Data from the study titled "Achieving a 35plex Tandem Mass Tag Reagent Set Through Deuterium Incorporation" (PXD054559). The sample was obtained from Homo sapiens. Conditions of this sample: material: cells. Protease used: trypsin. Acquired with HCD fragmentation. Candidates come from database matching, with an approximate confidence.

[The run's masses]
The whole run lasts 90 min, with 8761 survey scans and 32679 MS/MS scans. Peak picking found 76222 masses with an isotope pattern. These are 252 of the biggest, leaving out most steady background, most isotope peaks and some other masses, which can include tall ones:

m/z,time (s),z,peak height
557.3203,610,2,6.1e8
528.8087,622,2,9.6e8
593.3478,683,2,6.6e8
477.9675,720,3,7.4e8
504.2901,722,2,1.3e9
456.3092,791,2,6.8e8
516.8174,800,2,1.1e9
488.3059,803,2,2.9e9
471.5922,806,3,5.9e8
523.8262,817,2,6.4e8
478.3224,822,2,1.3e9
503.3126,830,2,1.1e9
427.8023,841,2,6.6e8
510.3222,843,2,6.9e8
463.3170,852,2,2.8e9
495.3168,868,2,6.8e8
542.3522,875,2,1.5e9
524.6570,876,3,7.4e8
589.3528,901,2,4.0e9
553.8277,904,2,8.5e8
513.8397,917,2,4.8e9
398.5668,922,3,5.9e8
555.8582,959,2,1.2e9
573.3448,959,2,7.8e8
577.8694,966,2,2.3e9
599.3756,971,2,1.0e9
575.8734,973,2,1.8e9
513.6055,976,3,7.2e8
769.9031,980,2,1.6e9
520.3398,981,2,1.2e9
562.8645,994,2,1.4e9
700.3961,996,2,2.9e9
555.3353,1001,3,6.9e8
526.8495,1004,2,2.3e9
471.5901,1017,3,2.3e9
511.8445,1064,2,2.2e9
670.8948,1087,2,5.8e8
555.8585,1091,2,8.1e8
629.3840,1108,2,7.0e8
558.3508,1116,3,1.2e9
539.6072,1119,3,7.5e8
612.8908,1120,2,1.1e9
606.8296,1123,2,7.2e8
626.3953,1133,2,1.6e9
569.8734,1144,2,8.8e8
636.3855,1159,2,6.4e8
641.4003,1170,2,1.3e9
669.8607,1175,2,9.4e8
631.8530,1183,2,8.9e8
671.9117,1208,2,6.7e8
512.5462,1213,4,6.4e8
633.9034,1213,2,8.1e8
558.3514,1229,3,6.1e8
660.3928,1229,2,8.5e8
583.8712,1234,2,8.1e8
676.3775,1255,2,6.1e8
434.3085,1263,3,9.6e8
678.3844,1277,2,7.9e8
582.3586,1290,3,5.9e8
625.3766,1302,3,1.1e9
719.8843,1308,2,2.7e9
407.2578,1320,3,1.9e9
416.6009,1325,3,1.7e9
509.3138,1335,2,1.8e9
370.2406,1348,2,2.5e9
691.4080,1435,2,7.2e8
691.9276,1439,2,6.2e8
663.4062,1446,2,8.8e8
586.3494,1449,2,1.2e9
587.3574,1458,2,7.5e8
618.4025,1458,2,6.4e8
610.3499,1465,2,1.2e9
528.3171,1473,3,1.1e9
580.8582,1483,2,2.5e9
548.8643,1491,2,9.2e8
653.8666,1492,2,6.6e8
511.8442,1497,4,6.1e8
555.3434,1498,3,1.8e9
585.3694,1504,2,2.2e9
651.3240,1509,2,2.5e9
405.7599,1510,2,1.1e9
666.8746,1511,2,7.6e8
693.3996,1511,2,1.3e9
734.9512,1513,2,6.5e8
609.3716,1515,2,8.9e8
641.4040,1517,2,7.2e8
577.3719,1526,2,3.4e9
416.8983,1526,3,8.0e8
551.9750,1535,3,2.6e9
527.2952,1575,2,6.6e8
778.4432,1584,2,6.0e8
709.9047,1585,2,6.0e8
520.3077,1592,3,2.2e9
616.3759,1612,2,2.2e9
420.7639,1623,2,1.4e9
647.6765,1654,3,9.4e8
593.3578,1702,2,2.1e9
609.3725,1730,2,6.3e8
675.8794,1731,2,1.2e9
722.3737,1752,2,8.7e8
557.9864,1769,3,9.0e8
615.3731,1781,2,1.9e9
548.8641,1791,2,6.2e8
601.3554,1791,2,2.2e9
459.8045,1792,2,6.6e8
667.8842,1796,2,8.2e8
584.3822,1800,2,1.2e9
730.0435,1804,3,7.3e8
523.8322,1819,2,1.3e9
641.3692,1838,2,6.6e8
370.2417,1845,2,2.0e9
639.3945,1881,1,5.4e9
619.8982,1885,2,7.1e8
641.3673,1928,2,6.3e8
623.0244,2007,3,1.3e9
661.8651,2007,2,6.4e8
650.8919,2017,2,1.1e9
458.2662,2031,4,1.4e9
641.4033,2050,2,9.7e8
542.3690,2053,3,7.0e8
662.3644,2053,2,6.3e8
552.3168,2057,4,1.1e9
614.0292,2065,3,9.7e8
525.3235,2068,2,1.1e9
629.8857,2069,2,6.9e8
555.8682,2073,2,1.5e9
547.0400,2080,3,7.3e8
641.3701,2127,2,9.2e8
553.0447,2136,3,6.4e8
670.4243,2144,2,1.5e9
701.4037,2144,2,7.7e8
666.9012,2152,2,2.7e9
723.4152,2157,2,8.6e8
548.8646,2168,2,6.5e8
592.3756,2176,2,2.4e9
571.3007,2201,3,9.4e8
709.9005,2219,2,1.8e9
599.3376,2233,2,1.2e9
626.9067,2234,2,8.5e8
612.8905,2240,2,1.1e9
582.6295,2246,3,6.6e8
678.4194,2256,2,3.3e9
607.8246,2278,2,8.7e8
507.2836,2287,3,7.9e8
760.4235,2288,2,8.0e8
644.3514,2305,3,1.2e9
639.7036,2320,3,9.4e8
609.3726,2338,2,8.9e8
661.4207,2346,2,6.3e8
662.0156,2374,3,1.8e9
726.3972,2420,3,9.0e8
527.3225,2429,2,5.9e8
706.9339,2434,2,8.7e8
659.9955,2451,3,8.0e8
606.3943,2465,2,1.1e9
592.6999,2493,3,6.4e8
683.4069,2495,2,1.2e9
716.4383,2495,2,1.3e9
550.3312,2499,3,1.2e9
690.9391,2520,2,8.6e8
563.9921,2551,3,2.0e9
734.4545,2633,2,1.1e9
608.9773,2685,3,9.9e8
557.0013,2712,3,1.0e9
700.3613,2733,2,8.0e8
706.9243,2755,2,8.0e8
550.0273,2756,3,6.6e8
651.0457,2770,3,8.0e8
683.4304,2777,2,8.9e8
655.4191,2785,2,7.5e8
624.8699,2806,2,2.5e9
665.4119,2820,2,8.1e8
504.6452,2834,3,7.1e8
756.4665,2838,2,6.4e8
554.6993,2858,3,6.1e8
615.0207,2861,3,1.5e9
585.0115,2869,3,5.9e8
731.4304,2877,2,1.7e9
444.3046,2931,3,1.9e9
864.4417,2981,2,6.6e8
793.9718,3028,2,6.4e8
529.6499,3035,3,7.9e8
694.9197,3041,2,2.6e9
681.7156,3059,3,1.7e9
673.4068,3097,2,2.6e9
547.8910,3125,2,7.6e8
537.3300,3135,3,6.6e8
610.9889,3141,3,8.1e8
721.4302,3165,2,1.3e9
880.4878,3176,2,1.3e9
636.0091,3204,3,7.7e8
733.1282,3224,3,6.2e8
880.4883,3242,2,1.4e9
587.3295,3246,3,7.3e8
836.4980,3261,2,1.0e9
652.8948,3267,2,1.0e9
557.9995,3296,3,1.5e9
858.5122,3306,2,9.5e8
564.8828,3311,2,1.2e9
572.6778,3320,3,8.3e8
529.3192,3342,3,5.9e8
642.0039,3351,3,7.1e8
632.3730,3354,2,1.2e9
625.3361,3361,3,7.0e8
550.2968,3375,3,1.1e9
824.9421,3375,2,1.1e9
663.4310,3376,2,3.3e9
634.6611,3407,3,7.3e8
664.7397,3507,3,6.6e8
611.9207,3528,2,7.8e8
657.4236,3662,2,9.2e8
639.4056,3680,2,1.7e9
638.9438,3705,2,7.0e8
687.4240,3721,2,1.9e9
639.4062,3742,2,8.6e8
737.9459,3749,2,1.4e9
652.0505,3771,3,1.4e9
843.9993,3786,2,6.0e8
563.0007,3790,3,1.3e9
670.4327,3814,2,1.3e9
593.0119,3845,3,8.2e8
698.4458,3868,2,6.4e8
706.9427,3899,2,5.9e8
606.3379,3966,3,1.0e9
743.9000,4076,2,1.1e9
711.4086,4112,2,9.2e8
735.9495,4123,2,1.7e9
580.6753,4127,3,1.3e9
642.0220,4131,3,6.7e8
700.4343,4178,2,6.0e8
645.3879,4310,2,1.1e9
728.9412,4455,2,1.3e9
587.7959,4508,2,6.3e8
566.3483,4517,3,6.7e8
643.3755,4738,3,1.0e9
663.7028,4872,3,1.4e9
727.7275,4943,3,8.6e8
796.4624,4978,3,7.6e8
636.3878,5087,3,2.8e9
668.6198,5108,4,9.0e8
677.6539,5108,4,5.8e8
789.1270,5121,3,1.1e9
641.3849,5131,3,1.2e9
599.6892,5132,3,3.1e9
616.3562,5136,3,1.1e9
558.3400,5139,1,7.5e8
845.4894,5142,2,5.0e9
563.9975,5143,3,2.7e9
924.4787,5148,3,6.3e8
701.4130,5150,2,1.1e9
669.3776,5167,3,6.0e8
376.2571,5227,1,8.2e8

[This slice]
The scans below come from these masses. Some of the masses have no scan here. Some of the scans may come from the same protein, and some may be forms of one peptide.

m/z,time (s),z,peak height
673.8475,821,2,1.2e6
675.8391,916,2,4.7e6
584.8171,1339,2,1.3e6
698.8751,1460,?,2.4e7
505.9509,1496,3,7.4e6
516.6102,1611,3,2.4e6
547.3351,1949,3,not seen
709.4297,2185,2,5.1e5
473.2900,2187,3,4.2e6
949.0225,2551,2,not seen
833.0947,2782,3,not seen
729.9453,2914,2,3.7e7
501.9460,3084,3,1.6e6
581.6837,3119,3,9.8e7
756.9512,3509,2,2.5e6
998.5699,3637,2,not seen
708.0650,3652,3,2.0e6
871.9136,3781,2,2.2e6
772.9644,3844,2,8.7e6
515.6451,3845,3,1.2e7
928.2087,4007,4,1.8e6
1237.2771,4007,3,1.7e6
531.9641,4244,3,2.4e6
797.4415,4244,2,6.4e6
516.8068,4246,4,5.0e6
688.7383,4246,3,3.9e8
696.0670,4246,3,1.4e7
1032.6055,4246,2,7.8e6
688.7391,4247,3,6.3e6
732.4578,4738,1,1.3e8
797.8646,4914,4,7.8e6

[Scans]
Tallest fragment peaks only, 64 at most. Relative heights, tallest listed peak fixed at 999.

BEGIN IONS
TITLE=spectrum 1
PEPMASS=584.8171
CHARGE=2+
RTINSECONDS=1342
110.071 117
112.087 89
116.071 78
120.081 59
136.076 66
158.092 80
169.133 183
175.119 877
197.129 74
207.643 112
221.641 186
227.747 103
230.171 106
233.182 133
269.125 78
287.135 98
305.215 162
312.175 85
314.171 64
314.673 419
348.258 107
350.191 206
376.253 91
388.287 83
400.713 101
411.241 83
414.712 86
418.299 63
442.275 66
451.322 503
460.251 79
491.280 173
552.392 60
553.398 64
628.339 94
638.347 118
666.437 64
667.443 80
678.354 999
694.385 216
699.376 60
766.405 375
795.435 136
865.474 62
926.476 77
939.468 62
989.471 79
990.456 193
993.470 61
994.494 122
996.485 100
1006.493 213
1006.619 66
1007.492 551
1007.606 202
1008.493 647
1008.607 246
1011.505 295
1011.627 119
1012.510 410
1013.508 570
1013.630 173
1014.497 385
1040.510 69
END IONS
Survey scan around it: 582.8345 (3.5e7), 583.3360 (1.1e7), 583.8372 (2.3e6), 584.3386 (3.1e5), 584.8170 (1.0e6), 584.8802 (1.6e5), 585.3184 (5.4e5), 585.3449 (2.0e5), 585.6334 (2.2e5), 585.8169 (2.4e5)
Ion assignments:
y1 +R 175.119
y4 +GVE 460.251
y6 +FA 678.354
b1 +[TMTpro]-A 376.253
b2 +D 491.280
b3 +F 638.347
b5 +AG 766.405
b6 +V 865.474
y1-NH3 158.092
y2-NH3 287.135
a1 348.258
imm(R-NH3) 112.087
imm(F) 120.081
tag ion 305.215
Ranked matches:
- [TMTpro]-ADFAGVER (99%)
Protein: T-complex protein 1 subunit beta (CCT2, P78371)

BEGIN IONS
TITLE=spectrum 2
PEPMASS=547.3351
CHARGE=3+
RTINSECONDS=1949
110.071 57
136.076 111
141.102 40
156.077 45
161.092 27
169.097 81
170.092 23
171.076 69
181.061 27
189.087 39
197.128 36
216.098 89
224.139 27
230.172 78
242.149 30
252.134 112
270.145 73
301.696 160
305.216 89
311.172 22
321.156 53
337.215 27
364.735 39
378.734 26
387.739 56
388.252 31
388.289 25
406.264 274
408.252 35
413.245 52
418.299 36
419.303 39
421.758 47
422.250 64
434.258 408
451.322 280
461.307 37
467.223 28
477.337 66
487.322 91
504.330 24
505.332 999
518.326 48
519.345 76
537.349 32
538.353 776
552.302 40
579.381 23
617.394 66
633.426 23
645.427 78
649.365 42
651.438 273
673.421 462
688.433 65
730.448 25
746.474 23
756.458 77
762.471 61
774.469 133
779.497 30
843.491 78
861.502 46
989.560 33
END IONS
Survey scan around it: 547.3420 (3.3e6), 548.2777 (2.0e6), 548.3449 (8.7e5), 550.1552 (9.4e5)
Ion assignments:
y1 +K[TMTpro] 451.322
y2 +S 538.353
y3 +L 651.438
y4 +Q 779.497
b1 +[TMTpro]-T 406.264
b2 +V 505.332
b4 +PA 673.421
b5 +T 774.469
b6 +S 861.502
b7 +Q 989.560
y3-H2O 633.426
y4-NH3 762.471
b2-H2O 487.322
b5-H2O 756.458
b6-H2O 843.491
a2 477.337
a4 645.427
a5 746.474
internal PA-CO 141.102
internal TS-CO 161.092
internal PA 169.097
internal TS-H2O 171.076
internal TS 189.087
internal VP 197.128
internal SQ 216.098
internal QL 242.149
internal PAT-H2O 252.134
internal PAT 270.145
tag ion 305.216
Ranked matches:
- [TMTpro]-TVPATSQLSK[TMTpro] (99%)
Protein: YEATS domain-containing protein 2 (YEATS2, Q9ULM3)

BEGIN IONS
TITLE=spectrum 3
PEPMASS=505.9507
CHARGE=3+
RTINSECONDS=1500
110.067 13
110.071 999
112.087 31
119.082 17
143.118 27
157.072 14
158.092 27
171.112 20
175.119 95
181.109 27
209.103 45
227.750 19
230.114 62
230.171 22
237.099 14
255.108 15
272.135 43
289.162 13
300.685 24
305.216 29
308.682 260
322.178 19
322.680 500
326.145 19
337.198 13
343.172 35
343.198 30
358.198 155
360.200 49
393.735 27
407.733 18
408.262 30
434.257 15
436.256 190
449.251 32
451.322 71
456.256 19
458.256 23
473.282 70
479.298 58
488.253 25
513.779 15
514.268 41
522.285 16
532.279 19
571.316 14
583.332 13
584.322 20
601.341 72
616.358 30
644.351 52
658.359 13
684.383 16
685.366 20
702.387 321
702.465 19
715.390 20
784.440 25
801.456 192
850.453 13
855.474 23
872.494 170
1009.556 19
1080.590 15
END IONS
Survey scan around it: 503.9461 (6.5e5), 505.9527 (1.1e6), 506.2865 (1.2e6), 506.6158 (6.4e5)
Ion assignments:
y1 +R 175.119
y2 +N 289.162
y3 +A 360.200
y4 +L 473.282
y5 +Q 601.341
y6 +T 702.387
y7 +V 801.456
y8 +A 872.494
y9 +H 1009.556
y10 +A 1080.590
b1 +[TMTpro]-M 436.256
b3 +AH 644.351
b3 2+ 322.680
b4 +A 715.390
b4 2+ 358.198
b5 2+ +V 407.733
b6 2+ +T 458.256
b7 2+ +Q 522.285
y1-NH3 158.092
y2-NH3 272.135
y3-NH3 343.172
y4-NH3 456.256
y6-H2O 684.383
y6-NH3 685.366
y8-NH3 855.474
b6-H2O 2+ 449.251
a1 408.262
a2 479.298
a3 616.358
internal AV-CO 143.118
internal AV 171.112
internal AH-CO 181.109
internal AH 209.103
internal TQ 230.114
internal TQL 343.198
imm(H) 110.071
imm(R-NH3) 112.087
tag ion 305.216
Ranked matches:
- [TMTpro]-MAHAVTQLANR (99%)
Protein: T-complex protein 1 subunit beta (CCT2, P78371)

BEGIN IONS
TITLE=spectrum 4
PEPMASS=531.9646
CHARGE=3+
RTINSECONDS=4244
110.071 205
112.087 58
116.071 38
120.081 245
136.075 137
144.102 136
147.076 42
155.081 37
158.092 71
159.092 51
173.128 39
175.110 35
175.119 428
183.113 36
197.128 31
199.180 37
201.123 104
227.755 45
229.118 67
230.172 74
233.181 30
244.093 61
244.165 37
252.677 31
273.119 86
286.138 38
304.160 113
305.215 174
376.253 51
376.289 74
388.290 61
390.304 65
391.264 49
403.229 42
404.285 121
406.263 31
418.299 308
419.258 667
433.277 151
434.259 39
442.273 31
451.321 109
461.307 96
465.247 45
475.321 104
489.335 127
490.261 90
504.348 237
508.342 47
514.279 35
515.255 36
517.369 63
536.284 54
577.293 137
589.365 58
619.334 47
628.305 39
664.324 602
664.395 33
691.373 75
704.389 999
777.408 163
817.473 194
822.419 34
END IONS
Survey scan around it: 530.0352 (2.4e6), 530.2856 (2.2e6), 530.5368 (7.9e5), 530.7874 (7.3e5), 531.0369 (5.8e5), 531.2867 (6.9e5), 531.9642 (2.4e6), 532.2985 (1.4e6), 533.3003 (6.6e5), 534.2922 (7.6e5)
Ion assignments:
y1 +R 175.119
y3 +ID 403.229
y4 +S 490.261
y5 +S 577.293
y6 +S 664.324
y7 +L 777.408
b1 +[TMTpro]-N 419.258
b3 +IG 589.365
b4 +D 704.389
b5 +L 817.473
y1-NH3 158.092
y2-NH3 273.119
a1 391.264
a2 504.348
internal LS-CO 173.128
internal LS-H2O 183.113
internal LS 201.123
internal DL 229.118
internal IGD 286.138
imm(R-NH3) 112.087
tag ion 305.215
Ranked matches:
- [TMTpro]-NIGDLLSSSIDR (99%)
Protein: Inhibitor of nuclear factor kappa-B kinase-interacting protein (IKBIP, Q70UQ0)

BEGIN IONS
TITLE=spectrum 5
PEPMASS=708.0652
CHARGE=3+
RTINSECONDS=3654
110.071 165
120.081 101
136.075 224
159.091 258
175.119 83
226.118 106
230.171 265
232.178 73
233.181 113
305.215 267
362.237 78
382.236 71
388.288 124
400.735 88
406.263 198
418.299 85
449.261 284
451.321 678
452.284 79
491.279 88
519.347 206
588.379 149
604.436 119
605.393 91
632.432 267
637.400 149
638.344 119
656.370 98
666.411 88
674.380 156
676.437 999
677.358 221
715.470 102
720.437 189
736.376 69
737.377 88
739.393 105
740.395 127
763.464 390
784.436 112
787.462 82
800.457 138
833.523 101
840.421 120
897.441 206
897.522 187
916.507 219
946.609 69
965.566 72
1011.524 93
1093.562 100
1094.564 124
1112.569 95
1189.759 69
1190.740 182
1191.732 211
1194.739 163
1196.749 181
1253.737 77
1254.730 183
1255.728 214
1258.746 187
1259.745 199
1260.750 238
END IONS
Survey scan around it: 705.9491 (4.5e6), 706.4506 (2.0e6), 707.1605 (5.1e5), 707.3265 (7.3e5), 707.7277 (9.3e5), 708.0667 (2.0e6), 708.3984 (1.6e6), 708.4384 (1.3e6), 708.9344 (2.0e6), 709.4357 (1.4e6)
Ion assignments:
y1 +K[TMTpro] 451.321
y3 +SQ 666.411
y4 +P 763.464
y4 2+ 382.236
b5 674.380
b6 +L 787.462
b7 +E 916.507
b5-H2O 656.370
tag ion 305.215
Ranked matches:
- [TMTpro]-AGPGSLELC[Carbamidomethyl]GLPSQK[TMTpro] (90%)
Protein: Ribosomal RNA processing protein 1 homolog B (RRP1B, Q14684)

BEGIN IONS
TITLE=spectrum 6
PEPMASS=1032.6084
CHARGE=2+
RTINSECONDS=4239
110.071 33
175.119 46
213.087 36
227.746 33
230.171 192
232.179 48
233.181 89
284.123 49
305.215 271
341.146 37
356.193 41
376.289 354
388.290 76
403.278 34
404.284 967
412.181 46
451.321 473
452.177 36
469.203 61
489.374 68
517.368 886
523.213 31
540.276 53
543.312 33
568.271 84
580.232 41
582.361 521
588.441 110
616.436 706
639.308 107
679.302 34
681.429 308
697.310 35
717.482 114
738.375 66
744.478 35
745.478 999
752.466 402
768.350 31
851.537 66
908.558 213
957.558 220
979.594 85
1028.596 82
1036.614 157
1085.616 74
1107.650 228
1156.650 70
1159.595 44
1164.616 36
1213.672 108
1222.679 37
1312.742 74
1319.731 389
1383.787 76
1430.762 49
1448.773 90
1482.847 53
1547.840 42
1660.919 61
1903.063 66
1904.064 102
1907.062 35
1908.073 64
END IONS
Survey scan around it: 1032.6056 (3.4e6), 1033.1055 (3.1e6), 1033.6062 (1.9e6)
Ion assignments:
y1 +K[TMTpro] 451.321
y2 +M 582.361
y3 +V 681.429
y4 +A 752.466
y5 +V 851.537
y6 +G 908.558
y7 +A 979.594
y8 +G 1036.614
y9 +A 1107.650
y10 +D 1222.679
y11 +P 1319.731
y12 +E 1448.773
y13 +V 1547.840
y14 +L 1660.919
b1 +[TMTpro]-V 404.284
b2 +L 517.368
b3 +V 616.436
b4 +E 745.478
b6 +PD 957.558
b7 +A 1028.596
b8 +G 1085.616
b9 +A 1156.650
b10 +G 1213.672
b11 +V 1312.742
b12 +A 1383.787
b13 +V 1482.847
y12-H2O 1430.762
a1 376.289
a2 489.374
a3 588.441
a4 717.482
internal PD 213.087
internal PDA 284.123
internal PDAG 341.146
internal PDAGA 412.181
internal PDAGAG 469.203
tag ion 305.215
Ranked matches:
- [TMTpro]-VLVEPDAGAGVAVMK[TMTpro] (99%)
Protein: Enoyl-CoA delta isomerase 1, mitochondrial (ECI1, P42126)

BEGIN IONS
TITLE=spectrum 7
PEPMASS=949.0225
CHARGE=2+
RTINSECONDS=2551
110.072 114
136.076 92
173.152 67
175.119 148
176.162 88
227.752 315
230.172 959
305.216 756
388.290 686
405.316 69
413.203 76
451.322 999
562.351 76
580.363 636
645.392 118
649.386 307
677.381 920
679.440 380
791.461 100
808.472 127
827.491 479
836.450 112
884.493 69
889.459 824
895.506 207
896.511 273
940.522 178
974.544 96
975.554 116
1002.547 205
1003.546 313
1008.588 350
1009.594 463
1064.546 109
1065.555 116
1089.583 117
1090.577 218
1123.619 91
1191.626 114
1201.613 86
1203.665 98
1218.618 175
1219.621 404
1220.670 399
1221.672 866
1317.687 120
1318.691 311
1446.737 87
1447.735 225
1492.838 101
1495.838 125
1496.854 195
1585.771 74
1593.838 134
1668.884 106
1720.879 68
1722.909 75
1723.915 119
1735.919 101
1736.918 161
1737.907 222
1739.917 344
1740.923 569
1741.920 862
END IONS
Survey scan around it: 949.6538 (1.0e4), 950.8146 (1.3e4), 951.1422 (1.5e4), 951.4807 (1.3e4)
Ion assignments:
y1 +K[TMTpro] 451.322
y2 +E 580.363
y3 +V 679.440
y4 +E 808.472
y5 +S 895.506
y6 +L 1008.588
y7 +D 1123.619
y8 +P 1220.670
y10 2+ +DK[TMTpro] 884.493
b3 +[Acetyl]-SDK[TMTpro] 677.381
b5 +PD 889.459
b6 +L 1002.547
b7 +S 1089.583
b8 +E 1218.618
b9 +V 1317.687
b10 +E 1446.737
y2-H2O 562.351
a3 649.386
a6 974.544
parent-NH3 2+ 940.522
internal PDLS 413.203
internal DK[TMTpro]P 645.392
tag ion 305.216
a6 13C 975.554
Ranked matches:
- [Acetyl]-SDK[TMTpro]PDLSEVEK[TMTpro] (99%)
Protein: Thymosin beta-15A (TMSB15A, P0CG34)

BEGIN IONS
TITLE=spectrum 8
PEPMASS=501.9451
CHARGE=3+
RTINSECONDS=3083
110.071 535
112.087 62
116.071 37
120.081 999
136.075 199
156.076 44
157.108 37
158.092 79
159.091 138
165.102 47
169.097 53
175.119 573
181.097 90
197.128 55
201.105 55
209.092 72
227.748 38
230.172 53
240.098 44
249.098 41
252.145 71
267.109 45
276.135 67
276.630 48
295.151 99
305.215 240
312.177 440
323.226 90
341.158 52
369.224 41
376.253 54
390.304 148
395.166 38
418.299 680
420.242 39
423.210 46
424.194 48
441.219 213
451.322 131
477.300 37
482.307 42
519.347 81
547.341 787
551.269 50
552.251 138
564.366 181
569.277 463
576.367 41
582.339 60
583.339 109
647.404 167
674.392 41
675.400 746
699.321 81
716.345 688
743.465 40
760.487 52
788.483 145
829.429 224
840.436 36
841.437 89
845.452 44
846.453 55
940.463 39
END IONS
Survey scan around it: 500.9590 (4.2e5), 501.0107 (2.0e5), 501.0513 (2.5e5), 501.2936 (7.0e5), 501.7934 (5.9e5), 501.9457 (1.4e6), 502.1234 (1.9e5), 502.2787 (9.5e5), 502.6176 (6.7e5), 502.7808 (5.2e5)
Ion assignments:
y1 +R 175.119
y2 +H 312.177
y3 +E 441.219
y4 +Q 569.277
y5 +F 716.345
y6 +L 829.429
b1 +[TMTpro]-L 418.299
b2 +E 547.341
b3 +Q 675.400
b4 +L 788.483
y1-H2O 157.108
y1-NH3 158.092
y2-NH3 295.151
y3-H2O 423.210
y3-NH3 424.194
y4-H2O 551.269
y4-NH3 552.251
y4-H2O 2+ 276.135
y4-NH3 2+ 276.630
y5-NH3 699.321
y7-NH3 940.463
a1 390.304
a2 519.347
a3 647.404
a4 760.487
internal EH-H2O 249.098
internal EH 267.109
internal QEH 395.166
imm(H) 110.071
imm(R-NH3) 112.087
imm(F) 120.081
tag ion 305.215
Ranked matches:
- [TMTpro]-LEQLFQEHR (99%)
Protein: Sorting nexin-14 (SNX14, Q9Y5W7)

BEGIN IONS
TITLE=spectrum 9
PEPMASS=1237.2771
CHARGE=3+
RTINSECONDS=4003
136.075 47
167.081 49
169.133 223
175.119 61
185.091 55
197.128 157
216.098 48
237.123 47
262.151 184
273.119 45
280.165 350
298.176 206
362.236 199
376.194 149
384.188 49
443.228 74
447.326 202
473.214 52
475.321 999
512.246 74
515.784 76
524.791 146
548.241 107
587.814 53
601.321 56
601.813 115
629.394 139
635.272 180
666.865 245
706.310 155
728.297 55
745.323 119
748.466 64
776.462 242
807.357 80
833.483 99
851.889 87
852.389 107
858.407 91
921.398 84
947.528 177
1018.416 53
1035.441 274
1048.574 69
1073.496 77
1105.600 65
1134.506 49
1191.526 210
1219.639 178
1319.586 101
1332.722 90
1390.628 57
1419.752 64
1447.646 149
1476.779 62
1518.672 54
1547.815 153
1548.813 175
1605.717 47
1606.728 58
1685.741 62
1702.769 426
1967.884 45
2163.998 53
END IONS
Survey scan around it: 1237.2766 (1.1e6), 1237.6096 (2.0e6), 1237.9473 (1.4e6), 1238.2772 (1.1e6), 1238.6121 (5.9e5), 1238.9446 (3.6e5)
Ion assignments:
y1 +R 175.119
y2 +S 262.151
y3 +N 376.194
y5 +GN[Deamidated] 548.241
y6 +S 635.272
y7 +A 706.310
y8 +T 807.357
y9 +N 921.398
y10 +N 1035.441
y11 +V 1134.506
y12 +G 1191.526
y13 +Q 1319.586
y14 +A 1390.628
y15 +G 1447.646
y17 +SA 1605.717
y18 +P 1702.769
y18 2+ 851.889
b1 +[TMTpro]-G 362.236
b2 +I 475.321
b4 +PG 629.394
b5 +F 776.462
b6 +G 833.483
b7 +N 947.528
b8 +T 1048.574
b9 +G 1105.600
b10 +N 1219.639
b11 +I 1332.722
b12 +S 1419.752
b13 +G 1476.779
b14 +A 1547.815
y4-H2O 473.214
y10-NH3 1018.416
y18-NH3 1685.741
y22-NH3 2+ 1073.496
a2 447.326
a5 748.466
internal PS-H2O 167.081
internal PV-CO 169.133
internal PS 185.091
internal PV 197.128
internal NT 216.098
internal GNT 273.119
internal PVT-H2O 280.165
internal PVT 298.176
internal PSAGA 384.188
internal PSAGAQ 512.246
imm(Y) 136.075
y18 2+ 13C 852.389
b14 13C 1548.813
y17 13C 1606.728
Ranked matches:
- [TMTpro]-GIPGFGNTGNISGAPVTYPSAGAQGVNNTASGN[Deamidated]NSR (90%)
- [TMTpro]-GIPGFGNTGNISGAPVTYPSAGAQGVNNTASGNN[Deamidated]SR (5%)
Positional isomers that this scan does not fully resolve.
Protein: ATP-dependent RNA helicase DDX42 (DDX42, Q86XP3)

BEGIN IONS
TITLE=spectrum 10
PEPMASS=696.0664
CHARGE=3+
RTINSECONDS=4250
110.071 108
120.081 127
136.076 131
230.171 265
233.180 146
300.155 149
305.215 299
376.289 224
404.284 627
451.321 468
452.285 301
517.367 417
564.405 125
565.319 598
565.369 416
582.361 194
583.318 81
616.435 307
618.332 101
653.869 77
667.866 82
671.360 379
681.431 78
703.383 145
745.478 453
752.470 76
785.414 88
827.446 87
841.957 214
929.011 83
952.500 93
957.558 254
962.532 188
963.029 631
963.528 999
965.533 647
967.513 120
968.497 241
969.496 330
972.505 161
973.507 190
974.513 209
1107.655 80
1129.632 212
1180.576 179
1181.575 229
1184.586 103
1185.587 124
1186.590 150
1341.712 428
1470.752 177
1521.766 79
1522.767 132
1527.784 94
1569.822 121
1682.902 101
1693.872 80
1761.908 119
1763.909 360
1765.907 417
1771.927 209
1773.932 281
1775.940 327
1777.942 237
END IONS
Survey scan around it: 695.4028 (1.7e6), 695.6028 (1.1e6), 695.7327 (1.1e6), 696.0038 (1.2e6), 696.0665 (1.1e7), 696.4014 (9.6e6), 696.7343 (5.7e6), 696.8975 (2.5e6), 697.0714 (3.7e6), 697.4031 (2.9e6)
Ion assignments: no assignments
Ranked matches: none found

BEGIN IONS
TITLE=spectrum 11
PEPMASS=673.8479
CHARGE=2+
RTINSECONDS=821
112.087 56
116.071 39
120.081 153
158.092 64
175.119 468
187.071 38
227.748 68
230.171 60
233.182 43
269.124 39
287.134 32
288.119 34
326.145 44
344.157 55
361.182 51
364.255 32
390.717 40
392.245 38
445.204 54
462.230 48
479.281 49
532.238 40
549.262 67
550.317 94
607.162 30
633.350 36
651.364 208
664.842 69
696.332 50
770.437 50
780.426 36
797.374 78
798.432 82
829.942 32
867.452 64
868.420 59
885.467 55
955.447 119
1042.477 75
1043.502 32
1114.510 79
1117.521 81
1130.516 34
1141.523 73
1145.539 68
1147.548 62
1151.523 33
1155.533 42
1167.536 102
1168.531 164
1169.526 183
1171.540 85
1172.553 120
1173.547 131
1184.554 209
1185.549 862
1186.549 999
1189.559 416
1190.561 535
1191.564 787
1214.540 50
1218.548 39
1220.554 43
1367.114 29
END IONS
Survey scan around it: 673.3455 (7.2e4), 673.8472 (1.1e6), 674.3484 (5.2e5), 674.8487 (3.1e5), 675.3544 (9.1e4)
Ion assignments:
y1 +R 175.119
y3 +GE 361.182
y4 +T 462.230
y5 +S 549.262
y6 +F 696.332
y7 +T 797.374
y8 +A 868.420
y9 +S 955.447
b1 +[TMTpro]-S 392.245
b2 +S 479.281
b3 +A 550.317
b4 +T 651.364
b5 +F 798.432
b6 +S 885.467
y1-NH3 158.092
y2-NH3 287.134
y3-NH3 344.157
y4-NH3 445.204
y5-NH3 532.238
b4-H2O 633.350
b5-H2O 780.426
b6-H2O 867.452
a1 364.255
a5 770.437
parent-H2O 2+ 664.842
internal TGE 288.119
imm(R-NH3) 112.087
imm(F) 120.081
Ranked matches:
- [TMTpro]-SSATFSTGER (99%)
Protein: Exosome complex component RRP41 (EXOSC4, Q9NPD3)

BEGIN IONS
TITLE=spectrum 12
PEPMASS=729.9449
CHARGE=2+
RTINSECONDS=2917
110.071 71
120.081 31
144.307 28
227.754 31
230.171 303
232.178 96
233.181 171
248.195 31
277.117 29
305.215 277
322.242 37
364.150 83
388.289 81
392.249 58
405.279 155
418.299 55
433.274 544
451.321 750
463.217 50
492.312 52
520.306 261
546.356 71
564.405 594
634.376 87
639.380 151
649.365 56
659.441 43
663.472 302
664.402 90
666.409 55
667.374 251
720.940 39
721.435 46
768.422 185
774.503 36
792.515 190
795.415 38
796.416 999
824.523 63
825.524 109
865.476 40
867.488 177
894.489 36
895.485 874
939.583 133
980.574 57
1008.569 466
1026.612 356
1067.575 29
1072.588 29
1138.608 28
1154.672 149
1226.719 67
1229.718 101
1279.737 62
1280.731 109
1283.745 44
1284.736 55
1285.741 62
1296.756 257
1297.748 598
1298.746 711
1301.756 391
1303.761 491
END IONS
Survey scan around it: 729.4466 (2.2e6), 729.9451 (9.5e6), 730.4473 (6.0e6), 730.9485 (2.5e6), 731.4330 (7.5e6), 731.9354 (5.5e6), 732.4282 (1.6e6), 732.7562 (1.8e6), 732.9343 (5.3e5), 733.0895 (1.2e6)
Ion assignments:
y1 +K[TMTpro] 451.321
y2 +L 564.405
y3 +V 663.472
y4 +E 792.515
y5 +F 939.583
y6 +S 1026.612
b1 +[TMTpro]-Q 433.274
b2 +S 520.306
b3 +F 667.374
b4 +E 796.416
b5 +V 895.485
b6 +L 1008.569
y4-H2O 774.503
b3-H2O 649.365
a1 405.279
a2 492.312
a3 639.380
a4 768.422
a5 867.488
a6 980.574
parent-H2O 2+ 720.940
parent-NH3 2+ 721.435
internal FE 277.117
internal SFE 364.150
internal SFEV 463.217
imm(F) 120.081
tag ion 305.215
Ranked matches:
- [TMTpro]-QSFEVLK[TMTpro] (99%)
Protein: Ribosomal RNA processing protein 1 homolog B (RRP1B, Q14684)

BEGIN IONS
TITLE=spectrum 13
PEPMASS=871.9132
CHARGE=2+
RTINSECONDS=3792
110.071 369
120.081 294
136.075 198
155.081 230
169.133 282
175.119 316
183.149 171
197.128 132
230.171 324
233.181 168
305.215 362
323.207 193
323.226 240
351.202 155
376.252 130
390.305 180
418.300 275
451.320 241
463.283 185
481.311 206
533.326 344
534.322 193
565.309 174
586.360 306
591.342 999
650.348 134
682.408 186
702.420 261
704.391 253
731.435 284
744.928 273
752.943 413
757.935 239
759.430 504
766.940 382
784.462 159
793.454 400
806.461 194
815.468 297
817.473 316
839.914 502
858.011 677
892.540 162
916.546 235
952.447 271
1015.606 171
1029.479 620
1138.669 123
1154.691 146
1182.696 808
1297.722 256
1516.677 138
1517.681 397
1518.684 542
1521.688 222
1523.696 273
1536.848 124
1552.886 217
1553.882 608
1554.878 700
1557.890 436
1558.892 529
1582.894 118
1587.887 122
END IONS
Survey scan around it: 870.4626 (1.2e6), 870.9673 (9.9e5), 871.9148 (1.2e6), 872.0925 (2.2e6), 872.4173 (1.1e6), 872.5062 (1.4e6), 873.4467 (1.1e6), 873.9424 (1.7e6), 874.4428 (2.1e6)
Ion assignments:
y1 +R 175.119
y4 +YQV 565.309
y8 1029.479
b3-CH4SO 650.348
parent-CH4SO 2+ 839.914
imm(F) 120.081
imm(Y) 136.075
tag ion 305.215
Ranked matches:
- [TMTpro]-M[Oxidation]FDMGFEYQVR (90%)
Protein: ATP-dependent RNA helicase DDX42 (DDX42, Q86XP3)

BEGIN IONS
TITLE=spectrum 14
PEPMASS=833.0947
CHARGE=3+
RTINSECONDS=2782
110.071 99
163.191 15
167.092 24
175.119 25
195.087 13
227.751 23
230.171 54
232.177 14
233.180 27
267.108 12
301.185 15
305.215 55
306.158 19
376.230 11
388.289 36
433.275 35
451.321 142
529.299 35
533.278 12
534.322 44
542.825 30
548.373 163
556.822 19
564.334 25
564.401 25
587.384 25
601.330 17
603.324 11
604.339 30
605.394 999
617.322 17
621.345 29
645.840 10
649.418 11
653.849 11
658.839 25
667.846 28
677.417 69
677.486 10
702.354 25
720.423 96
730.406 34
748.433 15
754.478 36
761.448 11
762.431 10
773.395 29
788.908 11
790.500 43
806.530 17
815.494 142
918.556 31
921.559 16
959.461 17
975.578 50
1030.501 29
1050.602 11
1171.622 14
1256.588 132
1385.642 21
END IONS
Ion assignments:
y1 +R 175.119
y2 +M 306.158
y6 702.354
y7 +A 773.395
y9 +GE 959.461
y10 +A 1030.501
y12 +PE 1256.588
y13 +E 1385.642
b3 +[TMTpro]-TGT 564.334
b4 +L 677.417
b5 +I 790.500
b6 +Q 918.556
b7 +G 975.578
b8 2+ +H 556.822
b9 2+ +E 621.345
a4 649.418
imm(H) 110.071
tag ion 305.215
Ranked matches:
- [TMTpro]-TGTLIQGHEPEAGEAPLGEMR (99%)
Protein: Zinc finger protein 516 (ZNF516, Q92618)

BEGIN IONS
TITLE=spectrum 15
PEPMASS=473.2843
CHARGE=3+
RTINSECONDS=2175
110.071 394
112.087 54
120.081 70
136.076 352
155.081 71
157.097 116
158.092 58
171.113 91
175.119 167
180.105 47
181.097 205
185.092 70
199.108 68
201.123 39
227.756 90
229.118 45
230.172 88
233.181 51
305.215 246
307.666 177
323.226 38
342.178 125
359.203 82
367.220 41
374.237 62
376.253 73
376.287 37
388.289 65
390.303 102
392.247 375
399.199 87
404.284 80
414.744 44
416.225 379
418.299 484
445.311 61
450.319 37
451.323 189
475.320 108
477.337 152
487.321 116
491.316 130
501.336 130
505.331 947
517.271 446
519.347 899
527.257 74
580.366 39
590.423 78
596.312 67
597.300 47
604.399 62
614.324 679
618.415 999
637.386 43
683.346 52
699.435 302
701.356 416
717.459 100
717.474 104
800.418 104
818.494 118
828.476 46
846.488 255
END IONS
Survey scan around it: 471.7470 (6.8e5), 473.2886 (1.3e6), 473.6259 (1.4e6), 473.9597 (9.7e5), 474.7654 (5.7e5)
Ion assignments:
y1 +R 175.119
y3 +PS 359.203
y3 2+ 180.105
y4 +G 416.225
y5 +T 517.271
y6 +P 614.324
y6 2+ 307.666
y7 +S 701.356
y8 +V 800.418
b1 +[TMTpro]-S 392.247
b2 +I 505.331
b3 +L 618.415
y1-NH3 158.092
y3-NH3 342.178
y4-NH3 399.199
y6-H2O 596.312
y6-NH3 597.300
y7-H2O 683.346
b2-H2O 487.321
a2 477.337
a3 590.423
internal GP 155.081
internal SP-CO 157.097
internal PT-CO 171.113
internal PT-H2O 181.097
internal SP 185.092
internal PT 199.108
imm(R-NH3) 112.087
tag ion 305.215
Ranked matches:
- [TMTpro]-SILVSPTGPSR (99%)
Protein: Ribosomal RNA processing protein 1 homolog B (RRP1B, Q14684)

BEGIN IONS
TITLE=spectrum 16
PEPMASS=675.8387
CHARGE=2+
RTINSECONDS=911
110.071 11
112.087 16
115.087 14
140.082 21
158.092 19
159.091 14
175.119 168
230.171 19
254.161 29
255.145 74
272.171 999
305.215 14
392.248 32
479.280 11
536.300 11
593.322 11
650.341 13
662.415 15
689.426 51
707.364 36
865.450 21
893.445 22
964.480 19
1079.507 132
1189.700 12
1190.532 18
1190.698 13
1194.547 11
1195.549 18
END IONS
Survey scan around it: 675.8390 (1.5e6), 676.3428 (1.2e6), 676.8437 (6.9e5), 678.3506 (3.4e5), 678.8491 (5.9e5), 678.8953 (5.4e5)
Ion assignments:
y1 +R 175.119
y2 +P 272.171
b1 +[TMTpro]-S 392.248
b2 +S 479.280
b3 +G 536.300
b4 +G 593.322
b5 +G 650.341
b6 +G 707.364
b7 +W 893.445
b8 +A 964.480
b9 +D 1079.507
y1-NH3 158.092
y2-H2O 254.161
y2-NH3 255.145
a7 865.450
imm(R-NH3) 112.087
imm(W) 159.091
tag ion 305.215
Ranked matches:
- [TMTpro]-SSGGGGWADPR (99%)
Protein: Inhibitor of nuclear factor kappa-B kinase-interacting protein (IKBIP, Q70UQ0)

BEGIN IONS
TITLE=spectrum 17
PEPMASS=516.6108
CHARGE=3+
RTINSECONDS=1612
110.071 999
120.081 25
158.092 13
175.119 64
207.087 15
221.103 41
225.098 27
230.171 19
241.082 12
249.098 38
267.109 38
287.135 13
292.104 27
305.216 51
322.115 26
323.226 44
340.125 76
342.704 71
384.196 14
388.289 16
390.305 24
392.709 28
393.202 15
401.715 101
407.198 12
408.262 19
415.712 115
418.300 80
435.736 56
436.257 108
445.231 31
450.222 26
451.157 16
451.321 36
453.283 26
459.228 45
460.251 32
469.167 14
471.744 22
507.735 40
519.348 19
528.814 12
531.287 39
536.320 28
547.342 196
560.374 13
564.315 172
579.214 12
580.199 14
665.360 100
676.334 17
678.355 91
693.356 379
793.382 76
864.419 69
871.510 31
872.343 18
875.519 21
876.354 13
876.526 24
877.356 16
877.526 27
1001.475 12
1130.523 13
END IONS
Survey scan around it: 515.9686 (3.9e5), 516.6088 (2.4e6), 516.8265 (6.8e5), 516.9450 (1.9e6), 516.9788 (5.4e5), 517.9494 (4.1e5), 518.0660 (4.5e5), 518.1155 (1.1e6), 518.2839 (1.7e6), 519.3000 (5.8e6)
Compared with scan 1, this peptide measures about 379.19 Da heavier. The peaks in common include scan 1's y1, y4 and y6.
Ion assignments:
y1 +R 175.119
y4 +GVE 460.251
y5 +A 531.287
y6 +F 678.355
y7 +D 793.382
y8 +A 864.419
y9 +H 1001.475
y10 +E 1130.523
b1 +[TMTpro]-I 418.300
b2 +E 547.342
b3 2+ +H 342.704
b5 2+ +AD 435.736
y1-NH3 158.092
y2-NH3 287.135
a1 390.305
a2 519.348
internal EH-H2O 249.098
internal EH 267.109
imm(H) 110.071
imm(F) 120.081
tag ion 305.216
Ranked matches:
- [TMTpro]-IEHADFAGVER (99%)
Protein: T-complex protein 1 subunit beta (CCT2, P78371)

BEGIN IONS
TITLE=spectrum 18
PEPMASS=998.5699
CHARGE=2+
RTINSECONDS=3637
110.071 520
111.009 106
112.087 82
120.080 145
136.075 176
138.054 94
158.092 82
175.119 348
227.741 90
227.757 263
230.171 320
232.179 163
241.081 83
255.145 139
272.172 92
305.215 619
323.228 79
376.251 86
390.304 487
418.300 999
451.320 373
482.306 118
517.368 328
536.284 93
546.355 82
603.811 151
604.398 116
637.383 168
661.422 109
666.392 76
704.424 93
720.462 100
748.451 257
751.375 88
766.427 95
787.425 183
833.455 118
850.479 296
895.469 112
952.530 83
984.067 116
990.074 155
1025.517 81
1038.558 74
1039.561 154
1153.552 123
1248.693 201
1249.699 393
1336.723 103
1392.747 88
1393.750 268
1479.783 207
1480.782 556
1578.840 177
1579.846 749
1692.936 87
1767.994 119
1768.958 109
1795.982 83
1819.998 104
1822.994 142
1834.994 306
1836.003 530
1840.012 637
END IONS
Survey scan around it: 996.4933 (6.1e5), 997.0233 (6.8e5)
Ion assignments:
y1 +R 175.119
y2 +P 272.172
y4 +PL 482.306
y6 +PS 666.392
y8 +PS 850.479
y10 +ST 1038.558
y12 +PI 1248.693
y14 +GS 1392.747
y15 +S 1479.783
y16 +V 1578.840
b1 +[TMTpro]-I 418.300
b2 +V 517.368
b3 +S 604.398
b4 +G 661.422
b5 +S 748.451
y1-NH3 158.092
y2-NH3 255.145
y8-NH3 833.455
a1 390.304
a5 720.462
imm(R-NH3) 112.087
tag ion 305.215
Ranked matches:
- [TMTpro]-IVSGSPISTPSPSPLPR (99%)
Protein: YEATS domain-containing protein 2 (YEATS2, Q9ULM3)

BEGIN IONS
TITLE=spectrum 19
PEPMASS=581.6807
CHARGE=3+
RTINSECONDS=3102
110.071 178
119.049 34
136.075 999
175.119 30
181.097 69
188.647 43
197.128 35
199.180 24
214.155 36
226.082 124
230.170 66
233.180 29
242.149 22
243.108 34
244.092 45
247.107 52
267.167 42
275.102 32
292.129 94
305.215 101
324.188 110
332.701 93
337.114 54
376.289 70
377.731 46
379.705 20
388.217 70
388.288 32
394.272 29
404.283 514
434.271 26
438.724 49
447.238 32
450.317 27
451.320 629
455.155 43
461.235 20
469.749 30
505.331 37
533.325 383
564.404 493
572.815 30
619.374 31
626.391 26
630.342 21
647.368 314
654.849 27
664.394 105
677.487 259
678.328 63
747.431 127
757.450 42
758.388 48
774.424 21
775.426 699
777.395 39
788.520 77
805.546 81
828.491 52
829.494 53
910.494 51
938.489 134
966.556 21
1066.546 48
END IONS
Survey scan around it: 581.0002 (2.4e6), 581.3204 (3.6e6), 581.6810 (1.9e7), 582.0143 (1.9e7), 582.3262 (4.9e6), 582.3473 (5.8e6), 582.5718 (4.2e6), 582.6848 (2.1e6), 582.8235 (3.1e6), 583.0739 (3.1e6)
Ion assignments:
y1 +K[TMTpro] 451.320
y2 +L 564.404
y3 +L 677.487
y4 +Q 805.546
b1 +[TMTpro]-V 404.283
b2 +E 533.325
b3 +N 647.368
b4 +Q 775.426
b5 +Y 938.489
b6 +Q 1066.546
y4-NH3 788.520
b3-NH3 630.342
a1 376.289
a2 505.331
a3 619.374
a4 747.431
a5 910.494
internal QL-CO 214.155
internal EN-H2O 226.082
internal QL 242.149
internal NQ 243.108
internal EN 244.092
internal QY 292.129
imm(Y) 136.075
tag ion 305.215
Ranked matches:
- [TMTpro]-VENQYQLLK[TMTpro] (99%)
Protein: Inhibitor of nuclear factor kappa-B kinase-interacting protein (IKBIP, Q70UQ0)

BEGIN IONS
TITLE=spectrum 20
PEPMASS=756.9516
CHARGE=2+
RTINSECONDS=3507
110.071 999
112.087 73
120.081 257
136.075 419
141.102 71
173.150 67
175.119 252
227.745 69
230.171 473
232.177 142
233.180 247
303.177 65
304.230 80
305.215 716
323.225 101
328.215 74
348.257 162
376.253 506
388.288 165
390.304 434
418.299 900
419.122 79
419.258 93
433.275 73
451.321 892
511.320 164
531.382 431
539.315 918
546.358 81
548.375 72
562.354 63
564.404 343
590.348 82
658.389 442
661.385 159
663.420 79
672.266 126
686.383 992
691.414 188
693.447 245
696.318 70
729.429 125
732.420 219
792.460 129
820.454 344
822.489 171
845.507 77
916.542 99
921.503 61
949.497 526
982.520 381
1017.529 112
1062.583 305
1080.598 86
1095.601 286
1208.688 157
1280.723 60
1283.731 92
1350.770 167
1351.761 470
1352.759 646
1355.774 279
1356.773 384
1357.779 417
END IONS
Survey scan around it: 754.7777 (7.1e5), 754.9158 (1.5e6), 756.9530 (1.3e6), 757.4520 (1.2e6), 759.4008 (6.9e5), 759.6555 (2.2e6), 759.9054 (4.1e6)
Ion assignments:
y1 +K[TMTpro] 451.321
y2 +L 564.404
y3 +E 693.447
y4 +E 822.489
y5 +C[Carbamidomethyl] 982.520
y6 +L 1095.601
b1 +[TMTpro]-L 418.299
b2 +L 531.382
b3 +C[Carbamidomethyl] 691.414
b4 +E 820.454
b5 +E 949.497
b6 +L 1062.583
a1 390.304
a3 663.420
a4 792.460
a5 921.503
internal C[Carbamidomethyl]EE 419.122
tag ion 305.215
Ranked matches:
- [TMTpro]-LLC[Carbamidomethyl]EELK[TMTpro] (50%)
- [TMTpro]-LIC[Carbamidomethyl]EELK[TMTpro] (50%)
I/L variants: identical fragment masses.
Protein: Protein transport protein Sec24C (SEC24C, P53992) (or a close relative)

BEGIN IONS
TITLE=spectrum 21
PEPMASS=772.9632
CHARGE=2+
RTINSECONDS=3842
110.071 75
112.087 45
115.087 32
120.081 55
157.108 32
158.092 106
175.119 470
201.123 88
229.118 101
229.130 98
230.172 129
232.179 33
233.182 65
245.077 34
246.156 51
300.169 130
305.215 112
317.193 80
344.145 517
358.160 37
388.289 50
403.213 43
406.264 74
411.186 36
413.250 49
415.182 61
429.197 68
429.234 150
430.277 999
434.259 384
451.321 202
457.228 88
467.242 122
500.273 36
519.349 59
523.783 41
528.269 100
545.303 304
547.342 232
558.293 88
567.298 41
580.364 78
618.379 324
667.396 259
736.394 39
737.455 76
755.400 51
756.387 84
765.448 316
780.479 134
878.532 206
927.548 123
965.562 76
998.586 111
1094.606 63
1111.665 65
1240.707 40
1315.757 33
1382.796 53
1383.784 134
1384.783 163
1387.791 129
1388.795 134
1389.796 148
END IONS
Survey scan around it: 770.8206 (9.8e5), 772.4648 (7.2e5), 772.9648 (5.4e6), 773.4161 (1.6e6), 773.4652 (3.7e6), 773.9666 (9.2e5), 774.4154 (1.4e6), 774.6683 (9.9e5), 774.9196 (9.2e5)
Ion assignments:
y1 +K[TMTpro] 451.321
y2 +E 580.364
y3 +S 667.396
y4 +L 780.479
y5 +F 927.548
y6 +A 998.586
y7 +I 1111.665
b1 +[TMTpro]-E 434.259
b2 +I 547.342
b3 +A 618.379
b4 +F 765.448
b5 +L 878.532
b6 +S 965.562
b7 +E 1094.606
a1 406.264
a2 519.349
a4 737.455
imm(F) 120.081
tag ion 305.215
Ranked matches:
- [TMTpro]-EIAFLSEK[TMTpro] (99%)
Protein: Inhibitor of nuclear factor kappa-B kinase-interacting protein (IKBIP, Q70UQ0)

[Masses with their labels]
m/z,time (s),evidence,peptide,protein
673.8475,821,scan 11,[TMTpro]-SSATFSTGER,EXOSC4
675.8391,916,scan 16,[TMTpro]-SSGGGGWADPR,IKBIP
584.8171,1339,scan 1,[TMTpro]-ADFAGVER,CCT2
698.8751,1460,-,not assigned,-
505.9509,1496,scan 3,[TMTpro]-MAHAVTQLANR,CCT2
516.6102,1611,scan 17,[TMTpro]-IEHADFAGVER,CCT2
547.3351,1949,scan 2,[TMTpro]-TVPATSQLSK[TMTpro],YEATS2
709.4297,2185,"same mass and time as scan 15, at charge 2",[TMTpro]-SILVSPTGPSR,RRP1B
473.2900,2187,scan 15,[TMTpro]-SILVSPTGPSR,RRP1B
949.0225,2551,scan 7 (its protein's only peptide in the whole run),[Acetyl]-SDK[TMTpro]PDLSEVEK[TMTpro],TMSB15A (rests on one peptide)
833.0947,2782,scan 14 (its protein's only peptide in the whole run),[TMTpro]-TGTLIQGHEPEAGEAPLGEMR,ZNF516 (rests on one peptide)
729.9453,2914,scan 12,[TMTpro]-QSFEVLK[TMTpro],RRP1B
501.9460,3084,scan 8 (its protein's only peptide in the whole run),[TMTpro]-LEQLFQEHR,SNX14 (rests on one peptide)
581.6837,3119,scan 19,[TMTpro]-VENQYQLLK[TMTpro],IKBIP
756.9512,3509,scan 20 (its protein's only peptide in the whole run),[TMTpro]-LLC[Carbamidomethyl]EELK[TMTpro] (I or L uncertain),SEC24C (or a close relative) (rests on one peptide)
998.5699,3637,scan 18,[TMTpro]-IVSGSPISTPSPSPLPR,YEATS2
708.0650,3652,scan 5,[TMTpro]-AGPGSLELC[Carbamidomethyl]GLPSQK[TMTpro],RRP1B
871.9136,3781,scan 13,[TMTpro]-M[Oxidation]FDMGFEYQVR,DDX42
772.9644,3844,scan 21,[TMTpro]-EIAFLSEK[TMTpro],IKBIP
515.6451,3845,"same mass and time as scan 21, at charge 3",[TMTpro]-EIAFLSEK[TMTpro],IKBIP
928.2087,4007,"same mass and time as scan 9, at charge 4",[TMTpro]-GIPGFGNTGNISGAPVTYPSAGAQGVNNTASGN[Deamidated]NSR (site uncertain),DDX42
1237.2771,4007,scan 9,[TMTpro]-GIPGFGNTGNISGAPVTYPSAGAQGVNNTASGN[Deamidated]NSR (site uncertain),DDX42
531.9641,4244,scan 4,[TMTpro]-NIGDLLSSSIDR,IKBIP
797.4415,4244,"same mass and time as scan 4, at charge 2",[TMTpro]-NIGDLLSSSIDR,IKBIP
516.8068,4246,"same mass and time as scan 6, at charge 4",[TMTpro]-VLVEPDAGAGVAVMK[TMTpro],ECI1
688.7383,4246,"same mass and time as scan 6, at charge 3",[TMTpro]-VLVEPDAGAGVAVMK[TMTpro],ECI1
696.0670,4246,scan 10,not assigned,-
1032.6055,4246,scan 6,[TMTpro]-VLVEPDAGAGVAVMK[TMTpro],ECI1
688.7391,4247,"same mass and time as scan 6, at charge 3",[TMTpro]-VLVEPDAGAGVAVMK[TMTpro],ECI1
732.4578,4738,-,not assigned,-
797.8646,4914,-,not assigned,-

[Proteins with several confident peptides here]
- Scans 1, 3 and 17: 3 peptides of T-complex protein 1 subunit beta (CCT2, P78371). These scans cover residues 312-322 and 417-427 of its 535 residues.
- Scans 2 and 18: 2 peptides of YEATS domain-containing protein 2 (YEATS2, Q9ULM3). These scans cover residues 461-477 and 931-940 of its 1422 residues.
- Scans 4, 16, 19 and 21: 4 peptides of Inhibitor of nuclear factor kappa-B kinase-interacting protein (IKBIP, Q70UQ0). These scans cover residues 34-44, 72-80, 213-224 and 318-325 of its 350 residues.
- Scans 5, 12 and 15: 3 peptides of Ribosomal RNA processing protein 1 homolog B (RRP1B, Q14684). These scans cover residues 127-133, 575-589 and 702-712 of its 758 residues.
- Scans 9 and 13: 2 peptides of ATP-dependent RNA helicase DDX42 (DDX42, Q86XP3). These scans cover residues 412-422 and 762-797 of its 938 residues.